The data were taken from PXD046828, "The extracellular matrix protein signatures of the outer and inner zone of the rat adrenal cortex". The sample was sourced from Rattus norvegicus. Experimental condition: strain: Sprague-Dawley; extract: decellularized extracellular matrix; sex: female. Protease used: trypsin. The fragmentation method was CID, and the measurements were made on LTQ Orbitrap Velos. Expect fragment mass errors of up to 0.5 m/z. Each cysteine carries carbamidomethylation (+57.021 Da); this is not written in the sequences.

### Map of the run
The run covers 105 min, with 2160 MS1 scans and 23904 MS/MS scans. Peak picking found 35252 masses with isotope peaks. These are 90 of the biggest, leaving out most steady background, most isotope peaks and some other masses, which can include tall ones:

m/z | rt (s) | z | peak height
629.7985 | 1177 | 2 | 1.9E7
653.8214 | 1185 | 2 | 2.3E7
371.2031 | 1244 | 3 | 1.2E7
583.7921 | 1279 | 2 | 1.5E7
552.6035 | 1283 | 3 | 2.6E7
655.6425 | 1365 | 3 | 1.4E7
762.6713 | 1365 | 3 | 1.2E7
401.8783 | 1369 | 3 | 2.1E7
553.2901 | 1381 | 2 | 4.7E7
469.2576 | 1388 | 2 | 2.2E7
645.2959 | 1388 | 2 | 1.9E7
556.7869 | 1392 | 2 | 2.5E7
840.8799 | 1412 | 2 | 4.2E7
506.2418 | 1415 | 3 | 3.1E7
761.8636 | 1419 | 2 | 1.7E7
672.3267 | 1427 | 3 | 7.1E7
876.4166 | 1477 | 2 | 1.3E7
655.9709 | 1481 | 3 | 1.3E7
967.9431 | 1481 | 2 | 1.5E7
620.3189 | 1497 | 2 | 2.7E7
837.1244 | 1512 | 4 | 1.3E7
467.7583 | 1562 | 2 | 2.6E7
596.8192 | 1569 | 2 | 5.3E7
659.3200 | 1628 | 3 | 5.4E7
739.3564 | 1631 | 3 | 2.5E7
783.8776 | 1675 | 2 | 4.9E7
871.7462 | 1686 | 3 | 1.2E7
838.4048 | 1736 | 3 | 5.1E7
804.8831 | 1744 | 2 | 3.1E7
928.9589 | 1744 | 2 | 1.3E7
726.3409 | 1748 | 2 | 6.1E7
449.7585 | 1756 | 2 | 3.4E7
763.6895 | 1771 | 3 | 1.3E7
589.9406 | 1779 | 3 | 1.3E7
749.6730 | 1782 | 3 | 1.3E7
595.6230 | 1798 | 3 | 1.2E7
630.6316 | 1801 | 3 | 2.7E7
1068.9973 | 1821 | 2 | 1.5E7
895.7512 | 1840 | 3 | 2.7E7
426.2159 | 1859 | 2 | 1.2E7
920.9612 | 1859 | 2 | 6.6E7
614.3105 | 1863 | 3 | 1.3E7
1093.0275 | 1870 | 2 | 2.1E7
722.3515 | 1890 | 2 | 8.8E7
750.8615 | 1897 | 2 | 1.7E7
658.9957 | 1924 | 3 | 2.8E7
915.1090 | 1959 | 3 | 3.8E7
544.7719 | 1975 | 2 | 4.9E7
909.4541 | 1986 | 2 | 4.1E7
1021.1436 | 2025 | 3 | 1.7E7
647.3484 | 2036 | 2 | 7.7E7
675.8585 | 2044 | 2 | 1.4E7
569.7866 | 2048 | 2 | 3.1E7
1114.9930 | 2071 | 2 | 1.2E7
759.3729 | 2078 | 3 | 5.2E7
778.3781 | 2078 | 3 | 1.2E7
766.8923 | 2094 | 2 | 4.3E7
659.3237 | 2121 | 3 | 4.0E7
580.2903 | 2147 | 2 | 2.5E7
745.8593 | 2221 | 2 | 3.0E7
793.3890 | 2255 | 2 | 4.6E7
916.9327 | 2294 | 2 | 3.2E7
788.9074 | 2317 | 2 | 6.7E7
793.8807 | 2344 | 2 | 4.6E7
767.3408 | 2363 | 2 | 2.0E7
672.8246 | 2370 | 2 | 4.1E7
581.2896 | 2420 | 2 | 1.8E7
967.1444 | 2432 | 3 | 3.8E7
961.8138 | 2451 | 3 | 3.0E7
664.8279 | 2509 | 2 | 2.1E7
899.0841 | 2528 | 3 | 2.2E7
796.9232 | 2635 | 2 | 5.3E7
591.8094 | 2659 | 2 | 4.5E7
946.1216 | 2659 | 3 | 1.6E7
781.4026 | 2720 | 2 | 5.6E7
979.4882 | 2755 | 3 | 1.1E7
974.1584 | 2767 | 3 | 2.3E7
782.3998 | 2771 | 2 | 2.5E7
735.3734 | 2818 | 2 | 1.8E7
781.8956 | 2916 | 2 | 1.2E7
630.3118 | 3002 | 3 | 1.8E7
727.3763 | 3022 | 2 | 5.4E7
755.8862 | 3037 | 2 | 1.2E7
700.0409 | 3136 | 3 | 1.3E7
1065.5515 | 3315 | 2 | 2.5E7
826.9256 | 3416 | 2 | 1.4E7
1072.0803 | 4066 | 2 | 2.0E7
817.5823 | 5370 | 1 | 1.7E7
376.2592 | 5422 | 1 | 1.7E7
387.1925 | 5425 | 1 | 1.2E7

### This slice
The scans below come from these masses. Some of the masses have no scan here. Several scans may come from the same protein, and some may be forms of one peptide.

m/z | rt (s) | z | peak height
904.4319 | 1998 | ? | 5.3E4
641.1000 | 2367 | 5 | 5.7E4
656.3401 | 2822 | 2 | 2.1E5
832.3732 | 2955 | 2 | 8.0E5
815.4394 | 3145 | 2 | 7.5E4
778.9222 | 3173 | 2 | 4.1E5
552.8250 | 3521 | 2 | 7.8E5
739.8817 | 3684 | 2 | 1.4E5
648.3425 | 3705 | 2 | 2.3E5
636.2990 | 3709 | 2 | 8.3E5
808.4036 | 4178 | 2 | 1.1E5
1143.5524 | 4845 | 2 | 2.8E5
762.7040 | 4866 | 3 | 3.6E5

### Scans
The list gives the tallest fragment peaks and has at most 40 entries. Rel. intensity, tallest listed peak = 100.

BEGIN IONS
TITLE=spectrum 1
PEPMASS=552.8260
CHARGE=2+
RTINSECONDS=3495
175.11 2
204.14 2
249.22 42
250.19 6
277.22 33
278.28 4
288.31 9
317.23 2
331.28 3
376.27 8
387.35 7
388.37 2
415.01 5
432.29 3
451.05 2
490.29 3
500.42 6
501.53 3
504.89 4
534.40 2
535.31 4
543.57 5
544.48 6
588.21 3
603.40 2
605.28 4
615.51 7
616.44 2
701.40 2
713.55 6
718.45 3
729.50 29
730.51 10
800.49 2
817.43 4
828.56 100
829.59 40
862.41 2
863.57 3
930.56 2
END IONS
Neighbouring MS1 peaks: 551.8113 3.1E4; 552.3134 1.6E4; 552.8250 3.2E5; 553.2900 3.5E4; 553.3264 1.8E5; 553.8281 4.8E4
ID: YIVNDLVLR
How sure: confident
Peak identities: 175.11 = y1, 249.22 = a2, 277.22 = b2, 288.31 = y2, 376.27 = b3, 387.35 = y3, 388.37 = y3+i, 490.29 = b4, 500.42 = y4, 605.28 = b5, 615.51 = y5, 616.44 = y5+i, 701.40 = b6-NH3, 718.45 = b6, 729.50 = y6, 730.51 = y6+i, 800.49 = b7-NH3, 817.43 = b7, 828.56 = y7, 829.59 = y7+i, 930.56 = b8

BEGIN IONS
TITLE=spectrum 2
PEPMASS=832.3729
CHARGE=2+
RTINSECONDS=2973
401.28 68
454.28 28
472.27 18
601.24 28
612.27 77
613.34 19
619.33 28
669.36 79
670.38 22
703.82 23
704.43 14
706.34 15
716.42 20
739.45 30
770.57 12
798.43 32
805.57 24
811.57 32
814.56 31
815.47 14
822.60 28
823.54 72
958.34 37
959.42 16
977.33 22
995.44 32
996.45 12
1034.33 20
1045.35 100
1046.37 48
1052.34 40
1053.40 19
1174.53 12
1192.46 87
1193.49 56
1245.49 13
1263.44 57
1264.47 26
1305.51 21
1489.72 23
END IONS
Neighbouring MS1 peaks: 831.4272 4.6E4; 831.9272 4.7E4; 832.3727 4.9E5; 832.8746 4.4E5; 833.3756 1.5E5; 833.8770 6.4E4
ID: DAATLFSCEGPNPER
How sure: confident
Peak identities: 401.28 = y3, 454.28 = b5-H2O, 472.27 = b5, 601.24 = b6-H2O, 612.27 = y5, 613.34 = y5+i, 619.33 = b6, 669.36 = y6, 670.38 = y6+i, 703.82 = y12^2, 706.34 = b7, 739.45 = y13^2, 798.43 = y7, 823.54 = precursor-H2O^2, 958.34 = y8, 959.42 = y8+i, 977.33 = b9-H2O, 995.44 = b9, 996.45 = b9+i, 1034.33 = b10-H2O, 1045.35 = y9, 1046.37 = y9+i, 1052.34 = b10, 1053.40 = b10+i, 1174.53 = y10-H2O, 1192.46 = y10, 1193.49 = y10+i, 1245.49 = b12-H2O, 1263.44 = b12, 1264.47 = b12+i, 1305.51 = y11, 1489.72 = b14

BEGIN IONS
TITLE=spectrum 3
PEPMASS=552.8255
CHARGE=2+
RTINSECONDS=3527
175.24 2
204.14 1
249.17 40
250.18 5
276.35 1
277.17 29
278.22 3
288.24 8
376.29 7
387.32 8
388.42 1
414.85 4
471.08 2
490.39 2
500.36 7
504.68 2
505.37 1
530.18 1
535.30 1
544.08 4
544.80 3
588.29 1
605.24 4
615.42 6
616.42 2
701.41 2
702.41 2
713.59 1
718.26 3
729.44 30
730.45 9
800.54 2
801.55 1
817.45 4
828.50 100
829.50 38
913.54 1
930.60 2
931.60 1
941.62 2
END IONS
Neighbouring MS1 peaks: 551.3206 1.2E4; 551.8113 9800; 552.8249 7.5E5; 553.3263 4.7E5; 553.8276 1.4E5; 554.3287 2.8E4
Same precursor as scan 1. Recurring here: scan 1's b8, y1, y2, y3, y4, y5, y6 and y7.
ID: YIVNDLVLR
How sure: confident
Peak identities: 175.24 = y1, 249.17 = a2, 277.17 = b2, 288.24 = y2, 376.29 = b3, 387.32 = y3, 388.42 = y3+i, 414.85 = y7^2, 490.39 = b4, 500.36 = y4, 588.29 = b5-NH3, 605.24 = b5, 615.42 = y5, 616.42 = y5+i, 701.41 = b6-NH3, 718.26 = b6, 729.44 = y6, 730.45 = y6+i, 800.54 = b7-NH3, 801.55 = b7-NH3+i, 817.45 = b7, 828.50 = y7, 829.50 = y7+i, 913.54 = b8-NH3, 930.60 = b8, 931.60 = b8+i

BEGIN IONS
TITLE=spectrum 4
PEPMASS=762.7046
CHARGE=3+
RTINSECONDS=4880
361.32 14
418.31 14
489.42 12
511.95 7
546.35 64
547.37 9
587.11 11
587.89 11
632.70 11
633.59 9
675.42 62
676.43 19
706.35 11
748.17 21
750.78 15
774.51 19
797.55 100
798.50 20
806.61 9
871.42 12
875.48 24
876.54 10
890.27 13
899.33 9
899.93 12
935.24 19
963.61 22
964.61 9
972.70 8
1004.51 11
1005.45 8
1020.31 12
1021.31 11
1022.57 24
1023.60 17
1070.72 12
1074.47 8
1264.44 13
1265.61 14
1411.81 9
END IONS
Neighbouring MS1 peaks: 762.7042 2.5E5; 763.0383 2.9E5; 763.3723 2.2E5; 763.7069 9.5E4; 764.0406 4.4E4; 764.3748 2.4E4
ID: NPLSDSLYDCVFTVEGAGLTK
How sure: confident
Peak identities: 361.32 = y3, 418.31 = y4, 489.42 = y5, 511.95 = y10^2, 546.35 = y6, 547.37 = y6+i, 675.42 = y7, 676.43 = y7+i, 706.35 = b12^2, 774.51 = y8, 797.55 = b14-H2O^2, 806.61 = b14^2, 875.48 = y9, 876.54 = y9+i, 899.33 = b16^2, 935.24 = b17^2, 963.61 = b18^2, 972.70 = y18-H2O^2, 1020.31 = b19^2, 1022.57 = y10, 1023.60 = y10+i, 1070.72 = b20^2, 1264.44 = b11

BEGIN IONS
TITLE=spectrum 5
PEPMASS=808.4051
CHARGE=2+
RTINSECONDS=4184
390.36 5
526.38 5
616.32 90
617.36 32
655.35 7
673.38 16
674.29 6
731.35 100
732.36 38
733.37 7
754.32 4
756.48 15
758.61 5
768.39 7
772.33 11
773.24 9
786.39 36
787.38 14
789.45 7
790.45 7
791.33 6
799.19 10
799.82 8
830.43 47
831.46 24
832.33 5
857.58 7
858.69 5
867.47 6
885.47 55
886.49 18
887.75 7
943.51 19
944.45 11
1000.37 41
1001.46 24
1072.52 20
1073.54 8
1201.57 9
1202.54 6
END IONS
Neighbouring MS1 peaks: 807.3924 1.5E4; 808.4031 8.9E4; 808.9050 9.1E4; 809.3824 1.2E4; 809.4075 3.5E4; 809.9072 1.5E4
ID: LGMLEEIVDPESQR
How sure: confident
Peak identities: 390.36 = y3, 526.38 = b5-H2O, 616.32 = y5, 617.36 = y5+i, 655.35 = b6-H2O, 673.38 = b6, 674.29 = b6+i, 731.35 = y6, 732.36 = y6+i, 768.39 = b7-H2O, 786.39 = b7, 787.38 = b7+i, 799.19 = precursor-H2O^2, 830.43 = y7, 831.46 = y7+i, 857.58 = a8, 867.47 = b8-H2O, 885.47 = b8, 886.49 = b8+i, 943.51 = y8, 944.45 = y8+i, 1000.37 = b9, 1001.46 = b9+i, 1072.52 = y9, 1073.54 = y9+i, 1201.57 = y10, 1202.54 = y10+i

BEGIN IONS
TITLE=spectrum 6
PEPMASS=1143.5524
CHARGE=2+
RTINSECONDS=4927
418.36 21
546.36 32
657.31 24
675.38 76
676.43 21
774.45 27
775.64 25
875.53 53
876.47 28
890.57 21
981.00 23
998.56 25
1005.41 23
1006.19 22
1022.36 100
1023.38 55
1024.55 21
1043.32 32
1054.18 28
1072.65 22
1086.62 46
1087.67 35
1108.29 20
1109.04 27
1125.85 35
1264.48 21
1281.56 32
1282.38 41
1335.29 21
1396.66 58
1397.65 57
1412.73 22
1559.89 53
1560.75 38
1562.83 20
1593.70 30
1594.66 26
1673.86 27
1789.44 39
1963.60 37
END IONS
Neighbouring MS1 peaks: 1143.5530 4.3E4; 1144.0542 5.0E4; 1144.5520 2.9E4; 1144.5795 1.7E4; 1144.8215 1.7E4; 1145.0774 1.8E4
Same neutral mass as scan 4, at another charge. Recurring here: that scan's b11, y4, y6, y7, y8 and y9.
ID: NPLSDSLYDCVFTVEGAGLTK
How sure: confident
Peak identities: 418.36 = y4, 546.36 = y6, 657.31 = y7-H2O, 675.38 = y7, 676.43 = y7+i, 774.45 = y8, 875.53 = y9, 876.47 = y9+i, 890.57 = b8, 1005.41 = b9, 1086.62 = y20^2, 1264.48 = b11, 1281.56 = y12, 1396.66 = y13, 1397.65 = y13+i, 1559.89 = y14, 1560.75 = y14+i, 1593.70 = b14-H2O, 1594.66 = b14-H2O+i

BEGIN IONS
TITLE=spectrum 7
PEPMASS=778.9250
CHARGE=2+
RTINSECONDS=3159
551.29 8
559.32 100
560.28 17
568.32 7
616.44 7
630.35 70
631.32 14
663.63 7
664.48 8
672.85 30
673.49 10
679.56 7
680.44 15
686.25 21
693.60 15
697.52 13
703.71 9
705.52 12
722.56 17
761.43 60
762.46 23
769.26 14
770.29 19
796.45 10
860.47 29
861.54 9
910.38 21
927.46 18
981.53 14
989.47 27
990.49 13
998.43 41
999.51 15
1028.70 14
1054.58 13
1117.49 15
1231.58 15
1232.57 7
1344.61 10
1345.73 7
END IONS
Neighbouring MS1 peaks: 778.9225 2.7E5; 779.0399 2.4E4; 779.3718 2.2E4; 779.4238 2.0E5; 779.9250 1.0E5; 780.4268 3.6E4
ID: IVLNQEVMAPDSIK
How sure: confident
Peak identities: 551.29 = b5-NH3, 559.32 = y5, 560.28 = y5+i, 568.32 = b5, 616.44 = y11^2, 630.35 = y6, 631.32 = y6+i, 672.85 = y12^2, 679.56 = b6-H2O, 680.44 = b6-NH3, 697.52 = b6, 722.56 = y13^2, 761.43 = y7, 762.46 = y7+i, 796.45 = b7, 860.47 = y8, 861.54 = y8+i, 910.38 = b8-NH3, 927.46 = b8, 981.53 = b9-NH3, 989.47 = y9, 990.49 = y9+i, 998.43 = b9, 999.51 = b9+i, 1117.49 = y10, 1231.58 = y11, 1232.57 = y11+i, 1344.61 = y12, 1345.73 = y12+i

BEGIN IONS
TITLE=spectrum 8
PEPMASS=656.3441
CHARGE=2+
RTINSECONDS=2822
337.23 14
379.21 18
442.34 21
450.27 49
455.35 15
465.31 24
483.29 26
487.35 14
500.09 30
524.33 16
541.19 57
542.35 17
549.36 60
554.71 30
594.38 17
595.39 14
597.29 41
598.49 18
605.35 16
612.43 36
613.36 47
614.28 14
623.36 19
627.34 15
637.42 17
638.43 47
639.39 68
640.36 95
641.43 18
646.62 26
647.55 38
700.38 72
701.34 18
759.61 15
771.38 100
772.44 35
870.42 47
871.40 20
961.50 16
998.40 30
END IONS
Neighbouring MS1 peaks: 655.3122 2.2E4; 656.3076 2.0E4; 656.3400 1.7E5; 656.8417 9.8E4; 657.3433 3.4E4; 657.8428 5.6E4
ID: TLVQVASYAM[Oxidation]GR
How sure: confident
Peak identities: 379.21 = y3, 442.34 = b4, 450.27 = y4, 500.09 = y9^2, 524.33 = b5-NH3, 549.36 = y10^2, 594.38 = b6-H2O, 612.43 = b6, 613.36 = y5, 614.28 = y5+i, 647.55 = precursor-H2O^2, 700.38 = y6, 701.34 = y6+i, 771.38 = y7, 772.44 = y7+i, 870.42 = y8, 871.40 = y8+i, 998.40 = y9

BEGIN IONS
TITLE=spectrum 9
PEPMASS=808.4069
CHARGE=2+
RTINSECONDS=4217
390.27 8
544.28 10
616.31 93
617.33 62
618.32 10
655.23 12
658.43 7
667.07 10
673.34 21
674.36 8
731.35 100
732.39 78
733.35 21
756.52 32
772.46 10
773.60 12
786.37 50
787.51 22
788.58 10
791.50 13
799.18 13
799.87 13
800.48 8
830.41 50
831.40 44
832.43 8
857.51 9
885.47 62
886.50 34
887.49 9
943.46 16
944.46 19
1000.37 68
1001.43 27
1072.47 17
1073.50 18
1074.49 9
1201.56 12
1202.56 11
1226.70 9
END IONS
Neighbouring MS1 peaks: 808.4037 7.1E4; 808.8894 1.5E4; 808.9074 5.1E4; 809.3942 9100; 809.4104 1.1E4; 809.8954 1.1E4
Same precursor as scan 5. The peaks in common include that scan's b9, y3, y5, y6, y7, y8, y9 and y10.
ID: LGMLEEIVDPESQR
How sure: confident
Peak identities: 390.27 = y3, 544.28 = b5, 616.31 = y5, 655.23 = b6-H2O, 673.34 = b6, 674.36 = b6+i, 731.35 = y6, 786.37 = b7, 787.51 = b7+i, 830.41 = y7, 857.51 = a8, 885.47 = b8, 886.50 = b8+i, 943.46 = y8, 1000.37 = b9, 1001.43 = b9+i, 1072.47 = y9, 1201.56 = y10, 1202.56 = y10+i, 1226.70 = b11

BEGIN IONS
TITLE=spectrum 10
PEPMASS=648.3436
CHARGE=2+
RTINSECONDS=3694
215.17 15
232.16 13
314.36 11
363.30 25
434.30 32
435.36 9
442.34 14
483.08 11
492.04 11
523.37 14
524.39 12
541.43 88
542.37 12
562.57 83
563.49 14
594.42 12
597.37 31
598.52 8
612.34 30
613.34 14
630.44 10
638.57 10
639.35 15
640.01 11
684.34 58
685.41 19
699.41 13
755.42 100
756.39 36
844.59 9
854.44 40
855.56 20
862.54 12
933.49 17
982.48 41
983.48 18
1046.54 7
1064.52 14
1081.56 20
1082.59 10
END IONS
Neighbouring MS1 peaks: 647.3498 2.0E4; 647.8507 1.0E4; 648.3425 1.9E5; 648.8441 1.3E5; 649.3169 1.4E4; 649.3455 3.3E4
Against scan 8, the neutral mass is about 16.00 Da lighter. Recurring here: that scan's b4 and b6. Shifted by that mass: scan 8's y3 to 363.30, y4 to 434.30, y5 to 597.37, y6 to 684.34, y7 to 755.42.
ID: TLVQVASYAMGR
How sure: confident
Peak identities: 215.17 = b2, 232.16 = y2, 314.36 = b3, 363.30 = y3, 434.30 = y4, 435.36 = y4+i, 442.34 = b4, 492.04 = y9^2, 523.37 = b5-H2O, 541.43 = b5 or y10^2, 594.42 = b6-H2O, 597.37 = y5, 598.52 = y5+i, 612.34 = b6, 613.34 = b6+i, 639.35 = precursor-H2O^2, 684.34 = y6, 685.41 = y6+i, 699.41 = b7, 755.42 = y7, 756.39 = y7+i, 854.44 = y8, 855.56 = y8+i, 862.54 = b8, 933.49 = b9, 982.48 = y9, 983.48 = y9+i, 1046.54 = b10-H2O, 1064.52 = b10, 1081.56 = y10, 1082.59 = y10+i

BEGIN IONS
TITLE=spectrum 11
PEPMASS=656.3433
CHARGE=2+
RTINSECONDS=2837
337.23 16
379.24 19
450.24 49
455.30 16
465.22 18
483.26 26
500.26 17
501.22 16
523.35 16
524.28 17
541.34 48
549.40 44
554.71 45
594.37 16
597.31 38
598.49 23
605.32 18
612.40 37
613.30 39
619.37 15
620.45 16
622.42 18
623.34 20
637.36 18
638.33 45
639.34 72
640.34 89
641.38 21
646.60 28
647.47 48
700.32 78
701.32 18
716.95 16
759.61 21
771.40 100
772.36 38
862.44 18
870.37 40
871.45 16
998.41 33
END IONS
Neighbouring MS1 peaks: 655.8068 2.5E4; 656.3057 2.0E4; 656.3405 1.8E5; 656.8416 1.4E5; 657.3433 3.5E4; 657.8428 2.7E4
Same precursor as scan 8 and at about the same time. Recurring here: scan 8's y3, y4, y5, y6, y7, y8, y9 and y10^2.
ID: TLVQVASYAM[Oxidation]GR
How sure: confident
Peak identities: 379.24 = y3, 450.24 = y4, 523.35 = b5-H2O, 524.28 = b5-NH3, 541.34 = b5, 549.40 = y10^2, 594.37 = b6-H2O, 612.40 = b6, 613.30 = y5, 647.47 = precursor-H2O^2, 700.32 = y6, 701.32 = y6+i, 771.40 = y7, 772.36 = y7+i, 862.44 = b8, 870.37 = y8, 871.45 = y8+i, 998.41 = y9

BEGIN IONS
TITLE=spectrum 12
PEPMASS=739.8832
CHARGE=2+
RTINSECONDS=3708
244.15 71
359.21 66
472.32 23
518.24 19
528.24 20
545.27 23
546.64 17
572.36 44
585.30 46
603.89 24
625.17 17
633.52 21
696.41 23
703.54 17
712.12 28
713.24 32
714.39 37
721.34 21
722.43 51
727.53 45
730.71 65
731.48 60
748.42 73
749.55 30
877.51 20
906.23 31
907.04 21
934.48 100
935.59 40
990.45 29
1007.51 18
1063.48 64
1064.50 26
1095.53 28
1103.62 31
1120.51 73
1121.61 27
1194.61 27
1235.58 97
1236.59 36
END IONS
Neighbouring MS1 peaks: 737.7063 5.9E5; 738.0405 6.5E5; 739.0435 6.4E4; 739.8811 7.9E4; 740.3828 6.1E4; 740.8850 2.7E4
ID: LGNMESVYILDPK
How sure: confident
Peak identities: 244.15 = y2, 359.21 = y3, 472.32 = y4, 528.24 = b5-NH3, 545.27 = b5, 585.30 = y5, 730.71 = precursor-H2O^2, 748.42 = y6, 749.55 = y6+i, 934.48 = y8, 935.59 = y8+i, 990.45 = b9-NH3, 1007.51 = b9, 1063.48 = y9, 1064.50 = y9+i, 1120.51 = b10, 1121.61 = b10+i, 1194.61 = y10, 1235.58 = b11, 1236.59 = b11+i

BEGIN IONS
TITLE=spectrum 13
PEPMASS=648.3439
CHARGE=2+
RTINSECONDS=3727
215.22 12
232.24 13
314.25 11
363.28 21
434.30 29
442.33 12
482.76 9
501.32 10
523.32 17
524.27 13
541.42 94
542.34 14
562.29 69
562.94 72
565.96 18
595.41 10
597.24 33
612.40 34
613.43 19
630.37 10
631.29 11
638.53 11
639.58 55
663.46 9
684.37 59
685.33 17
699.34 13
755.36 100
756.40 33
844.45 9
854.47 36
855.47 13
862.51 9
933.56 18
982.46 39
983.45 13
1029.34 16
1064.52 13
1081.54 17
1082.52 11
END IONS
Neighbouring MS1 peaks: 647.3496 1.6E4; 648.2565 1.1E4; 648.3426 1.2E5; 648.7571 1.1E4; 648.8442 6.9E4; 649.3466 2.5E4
The same precursor as scan 10. Recurring here: scan 10's y3, y4, y5, y6, y7, y8, y9 and y10.
ID: TLVQVASYAMGR
How sure: confident
Peak identities: 215.22 = b2, 232.24 = y2, 314.25 = b3, 363.28 = y3, 434.30 = y4, 442.33 = b4, 523.32 = b5-H2O, 541.42 = b5 or y10^2, 595.41 = b6-NH3, 597.24 = y5, 612.40 = b6, 639.58 = precursor-H2O^2, 684.37 = y6, 685.33 = y6+i, 699.34 = b7, 755.36 = y7, 756.40 = y7+i, 844.45 = b8-H2O, 854.47 = y8, 855.47 = y8+i, 862.51 = b8, 933.56 = b9, 982.46 = y9, 983.45 = y9+i, 1064.52 = b10 or y10-NH3, 1081.54 = y10, 1082.52 = y10+i

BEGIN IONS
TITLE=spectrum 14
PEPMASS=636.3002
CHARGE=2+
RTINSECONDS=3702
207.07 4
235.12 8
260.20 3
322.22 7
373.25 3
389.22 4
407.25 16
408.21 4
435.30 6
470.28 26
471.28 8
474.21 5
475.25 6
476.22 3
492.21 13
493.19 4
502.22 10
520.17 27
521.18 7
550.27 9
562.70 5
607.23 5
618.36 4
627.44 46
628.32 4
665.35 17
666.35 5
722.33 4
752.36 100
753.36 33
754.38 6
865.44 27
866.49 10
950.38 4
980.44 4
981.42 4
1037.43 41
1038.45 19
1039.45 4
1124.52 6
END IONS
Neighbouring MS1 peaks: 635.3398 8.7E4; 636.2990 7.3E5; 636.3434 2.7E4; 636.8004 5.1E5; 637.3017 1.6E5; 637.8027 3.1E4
ID: FSGDISDDLFR
How sure: confident
Peak identities: 207.07 = a2, 235.12 = b2, 322.22 = y2, 389.22 = b4-H2O, 407.25 = b4, 408.21 = b4+i, 435.30 = y3, 492.21 = a5, 502.22 = b5-H2O, 520.17 = b5, 521.18 = b5+i, 550.27 = y4, 562.70 = y10^2, 607.23 = b6, 627.44 = precursor-H2O^2, 665.35 = y5, 666.35 = y5+i, 722.33 = b7, 752.36 = y6, 753.36 = y6+i, 865.44 = y7, 866.49 = y7+i, 950.38 = b9, 980.44 = y8, 1037.43 = y9, 1038.45 = y9+i, 1124.52 = y10

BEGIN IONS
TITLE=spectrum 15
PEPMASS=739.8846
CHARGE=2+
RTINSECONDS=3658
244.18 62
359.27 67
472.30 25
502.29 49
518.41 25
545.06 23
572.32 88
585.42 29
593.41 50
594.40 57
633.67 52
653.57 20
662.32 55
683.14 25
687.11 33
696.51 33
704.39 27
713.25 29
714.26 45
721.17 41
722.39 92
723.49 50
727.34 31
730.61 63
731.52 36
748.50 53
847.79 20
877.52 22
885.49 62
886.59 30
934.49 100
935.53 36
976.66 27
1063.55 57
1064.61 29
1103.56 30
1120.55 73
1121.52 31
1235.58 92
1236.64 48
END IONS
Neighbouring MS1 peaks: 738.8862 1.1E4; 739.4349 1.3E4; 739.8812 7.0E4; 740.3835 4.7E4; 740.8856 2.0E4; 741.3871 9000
The same precursor as scan 12. Shared peaks include that scan's b11, y2, y3, y4, y5, y6, y8 and y9.
ID: LGNMESVYILDPK
How sure: confident
Peak identities: 244.18 = y2, 359.27 = y3, 472.30 = y4, 545.06 = b5, 585.42 = y5, 683.14 = y12^2, 713.25 = b7-H2O, 730.61 = precursor-H2O^2, 748.50 = y6, 877.52 = b8-NH3, 934.49 = y8, 935.53 = y8+i, 1063.55 = y9, 1064.61 = y9+i, 1103.56 = b10-NH3, 1120.55 = b10, 1121.52 = b10+i, 1235.58 = b11, 1236.64 = b11+i

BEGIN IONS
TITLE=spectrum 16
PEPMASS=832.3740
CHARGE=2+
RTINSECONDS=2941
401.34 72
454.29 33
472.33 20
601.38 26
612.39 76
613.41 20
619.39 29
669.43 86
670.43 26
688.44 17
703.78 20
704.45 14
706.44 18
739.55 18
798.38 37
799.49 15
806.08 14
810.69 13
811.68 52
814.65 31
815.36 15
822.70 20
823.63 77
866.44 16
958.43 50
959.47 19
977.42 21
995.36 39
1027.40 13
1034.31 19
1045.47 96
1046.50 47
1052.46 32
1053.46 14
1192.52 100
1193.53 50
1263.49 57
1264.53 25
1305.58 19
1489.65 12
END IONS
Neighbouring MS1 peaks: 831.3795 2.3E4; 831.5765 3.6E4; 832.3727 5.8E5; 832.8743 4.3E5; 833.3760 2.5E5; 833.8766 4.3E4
The same precursor as scan 2. The peaks in common include that scan's y6, y7, y8, y9, y10, y11, y12^2 and y13^2.
ID: DAATLFSCEGPNPER
How sure: confident
Peak identities: 401.34 = y3, 454.29 = b5-H2O, 472.33 = b5, 601.38 = b6-H2O, 612.39 = y5, 613.41 = y5+i, 619.39 = b6, 669.43 = y6, 670.43 = y6+i, 688.44 = b7-H2O, 703.78 = y12^2, 706.44 = b7, 739.55 = y13^2, 798.38 = y7, 799.49 = y7+i, 823.63 = precursor-H2O^2, 866.44 = b8, 958.43 = y8, 959.47 = y8+i, 977.42 = b9-H2O, 995.36 = b9, 1027.40 = y9-H2O, 1034.31 = b10-H2O, 1045.47 = y9, 1046.50 = y9+i, 1052.46 = b10, 1053.46 = b10+i, 1192.52 = y10, 1193.53 = y10+i, 1263.49 = b12, 1264.53 = b12+i, 1305.58 = y11, 1489.65 = b14

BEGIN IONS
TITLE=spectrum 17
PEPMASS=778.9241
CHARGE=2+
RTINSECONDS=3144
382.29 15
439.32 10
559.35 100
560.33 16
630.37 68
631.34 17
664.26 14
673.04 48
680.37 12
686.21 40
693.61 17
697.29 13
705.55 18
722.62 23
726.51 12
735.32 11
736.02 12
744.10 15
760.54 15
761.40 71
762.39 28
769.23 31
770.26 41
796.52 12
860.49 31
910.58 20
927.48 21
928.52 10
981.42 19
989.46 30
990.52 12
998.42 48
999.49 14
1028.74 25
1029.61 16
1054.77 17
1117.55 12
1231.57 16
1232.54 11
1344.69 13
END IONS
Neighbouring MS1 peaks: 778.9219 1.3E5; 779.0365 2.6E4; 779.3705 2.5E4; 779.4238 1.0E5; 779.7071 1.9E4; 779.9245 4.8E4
The same precursor as scan 7 and at about the same time. The peaks in common include scan 7's y7, y8, y9, y10, y11, y12, y12^2 and y13^2.
ID: IVLNQEVMAPDSIK
How sure: confident
Peak identities: 559.35 = y5, 560.33 = y5+i, 630.37 = y6, 631.34 = y6+i, 673.04 = y12^2, 680.37 = b6-NH3, 697.29 = b6, 722.62 = y13^2, 761.40 = y7, 762.39 = y7+i, 770.26 = precursor-H2O^2, 796.52 = b7, 860.49 = y8, 927.48 = b8, 928.52 = b8+i, 981.42 = b9-NH3, 989.46 = y9, 990.52 = y9+i, 998.42 = b9, 999.49 = b9+i, 1117.55 = y10, 1231.57 = y11, 1232.54 = y11+i, 1344.69 = y12

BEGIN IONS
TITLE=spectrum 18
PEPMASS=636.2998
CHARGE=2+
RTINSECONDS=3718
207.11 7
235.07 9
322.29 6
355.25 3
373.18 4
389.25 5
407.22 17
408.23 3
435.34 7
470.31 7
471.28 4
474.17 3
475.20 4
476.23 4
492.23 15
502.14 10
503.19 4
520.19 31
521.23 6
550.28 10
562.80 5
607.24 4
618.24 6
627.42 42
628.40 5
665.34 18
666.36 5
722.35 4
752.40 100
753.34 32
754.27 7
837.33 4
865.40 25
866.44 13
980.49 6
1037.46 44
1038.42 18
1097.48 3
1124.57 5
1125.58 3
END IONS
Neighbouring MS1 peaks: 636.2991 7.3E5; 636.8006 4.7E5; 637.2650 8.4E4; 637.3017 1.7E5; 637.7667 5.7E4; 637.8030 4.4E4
Same precursor as scan 14 and at about the same time. Recurring here: scan 14's y4, y5, y6, y7, y8, y9, y10 and y10^2.
ID: FSGDISDDLFR
How sure: confident
Peak identities: 207.11 = a2, 235.07 = b2, 322.29 = y2, 389.25 = b4-H2O, 407.22 = b4, 408.23 = b4+i, 435.34 = y3, 492.23 = a5, 502.14 = b5-H2O, 503.19 = b5-H2O+i, 520.19 = b5, 521.23 = b5+i, 550.28 = y4, 562.80 = y10^2, 607.24 = b6, 627.42 = precursor-H2O^2, 665.34 = y5, 666.36 = y5+i, 722.35 = b7, 752.40 = y6, 753.34 = y6+i, 837.33 = b8, 865.40 = y7, 866.44 = y7+i, 980.49 = y8, 1037.46 = y9, 1038.42 = y9+i, 1097.48 = b10, 1124.57 = y10, 1125.58 = y10+i

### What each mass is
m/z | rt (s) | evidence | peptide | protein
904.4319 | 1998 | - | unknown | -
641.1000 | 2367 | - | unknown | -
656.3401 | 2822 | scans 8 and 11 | TLVQVASYAM[Oxidation]GR | Cyp11a1
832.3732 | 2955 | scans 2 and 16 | DAATLFSCEGPNPER | Cyp11a1
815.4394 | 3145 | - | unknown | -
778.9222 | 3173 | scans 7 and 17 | IVLNQEVMAPDSIK | Cyp11a1
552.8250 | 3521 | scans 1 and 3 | YIVNDLVLR | Cyp11a1
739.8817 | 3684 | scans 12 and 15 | LGNMESVYILDPK | Cyp11a1
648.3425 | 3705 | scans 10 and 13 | TLVQVASYAMGR | Cyp11a1
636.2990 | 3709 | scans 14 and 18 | FSGDISDDLFR | Cyp11a1
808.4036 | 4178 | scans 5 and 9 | LGMLEEIVDPESQR | Cyp11a1
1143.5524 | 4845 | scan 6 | NPLSDSLYDCVFTVEGAGLTK | Tgm2
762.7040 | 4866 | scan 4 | NPLSDSLYDCVFTVEGAGLTK | Tgm2

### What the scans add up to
- Scans 1, 2, 3, 5, 7, 8, 9, 10, 11, 12, 13, 14, 15, 16, 17 and 18: 7 peptides of Cholesterol side-chain cleavage enzyme, mitochondrial (Cyp11a1, P14137). These scans cover residues 91-118, 150-163, 192-202, 217-230, 394-402 and 410-421 of its 526 residues.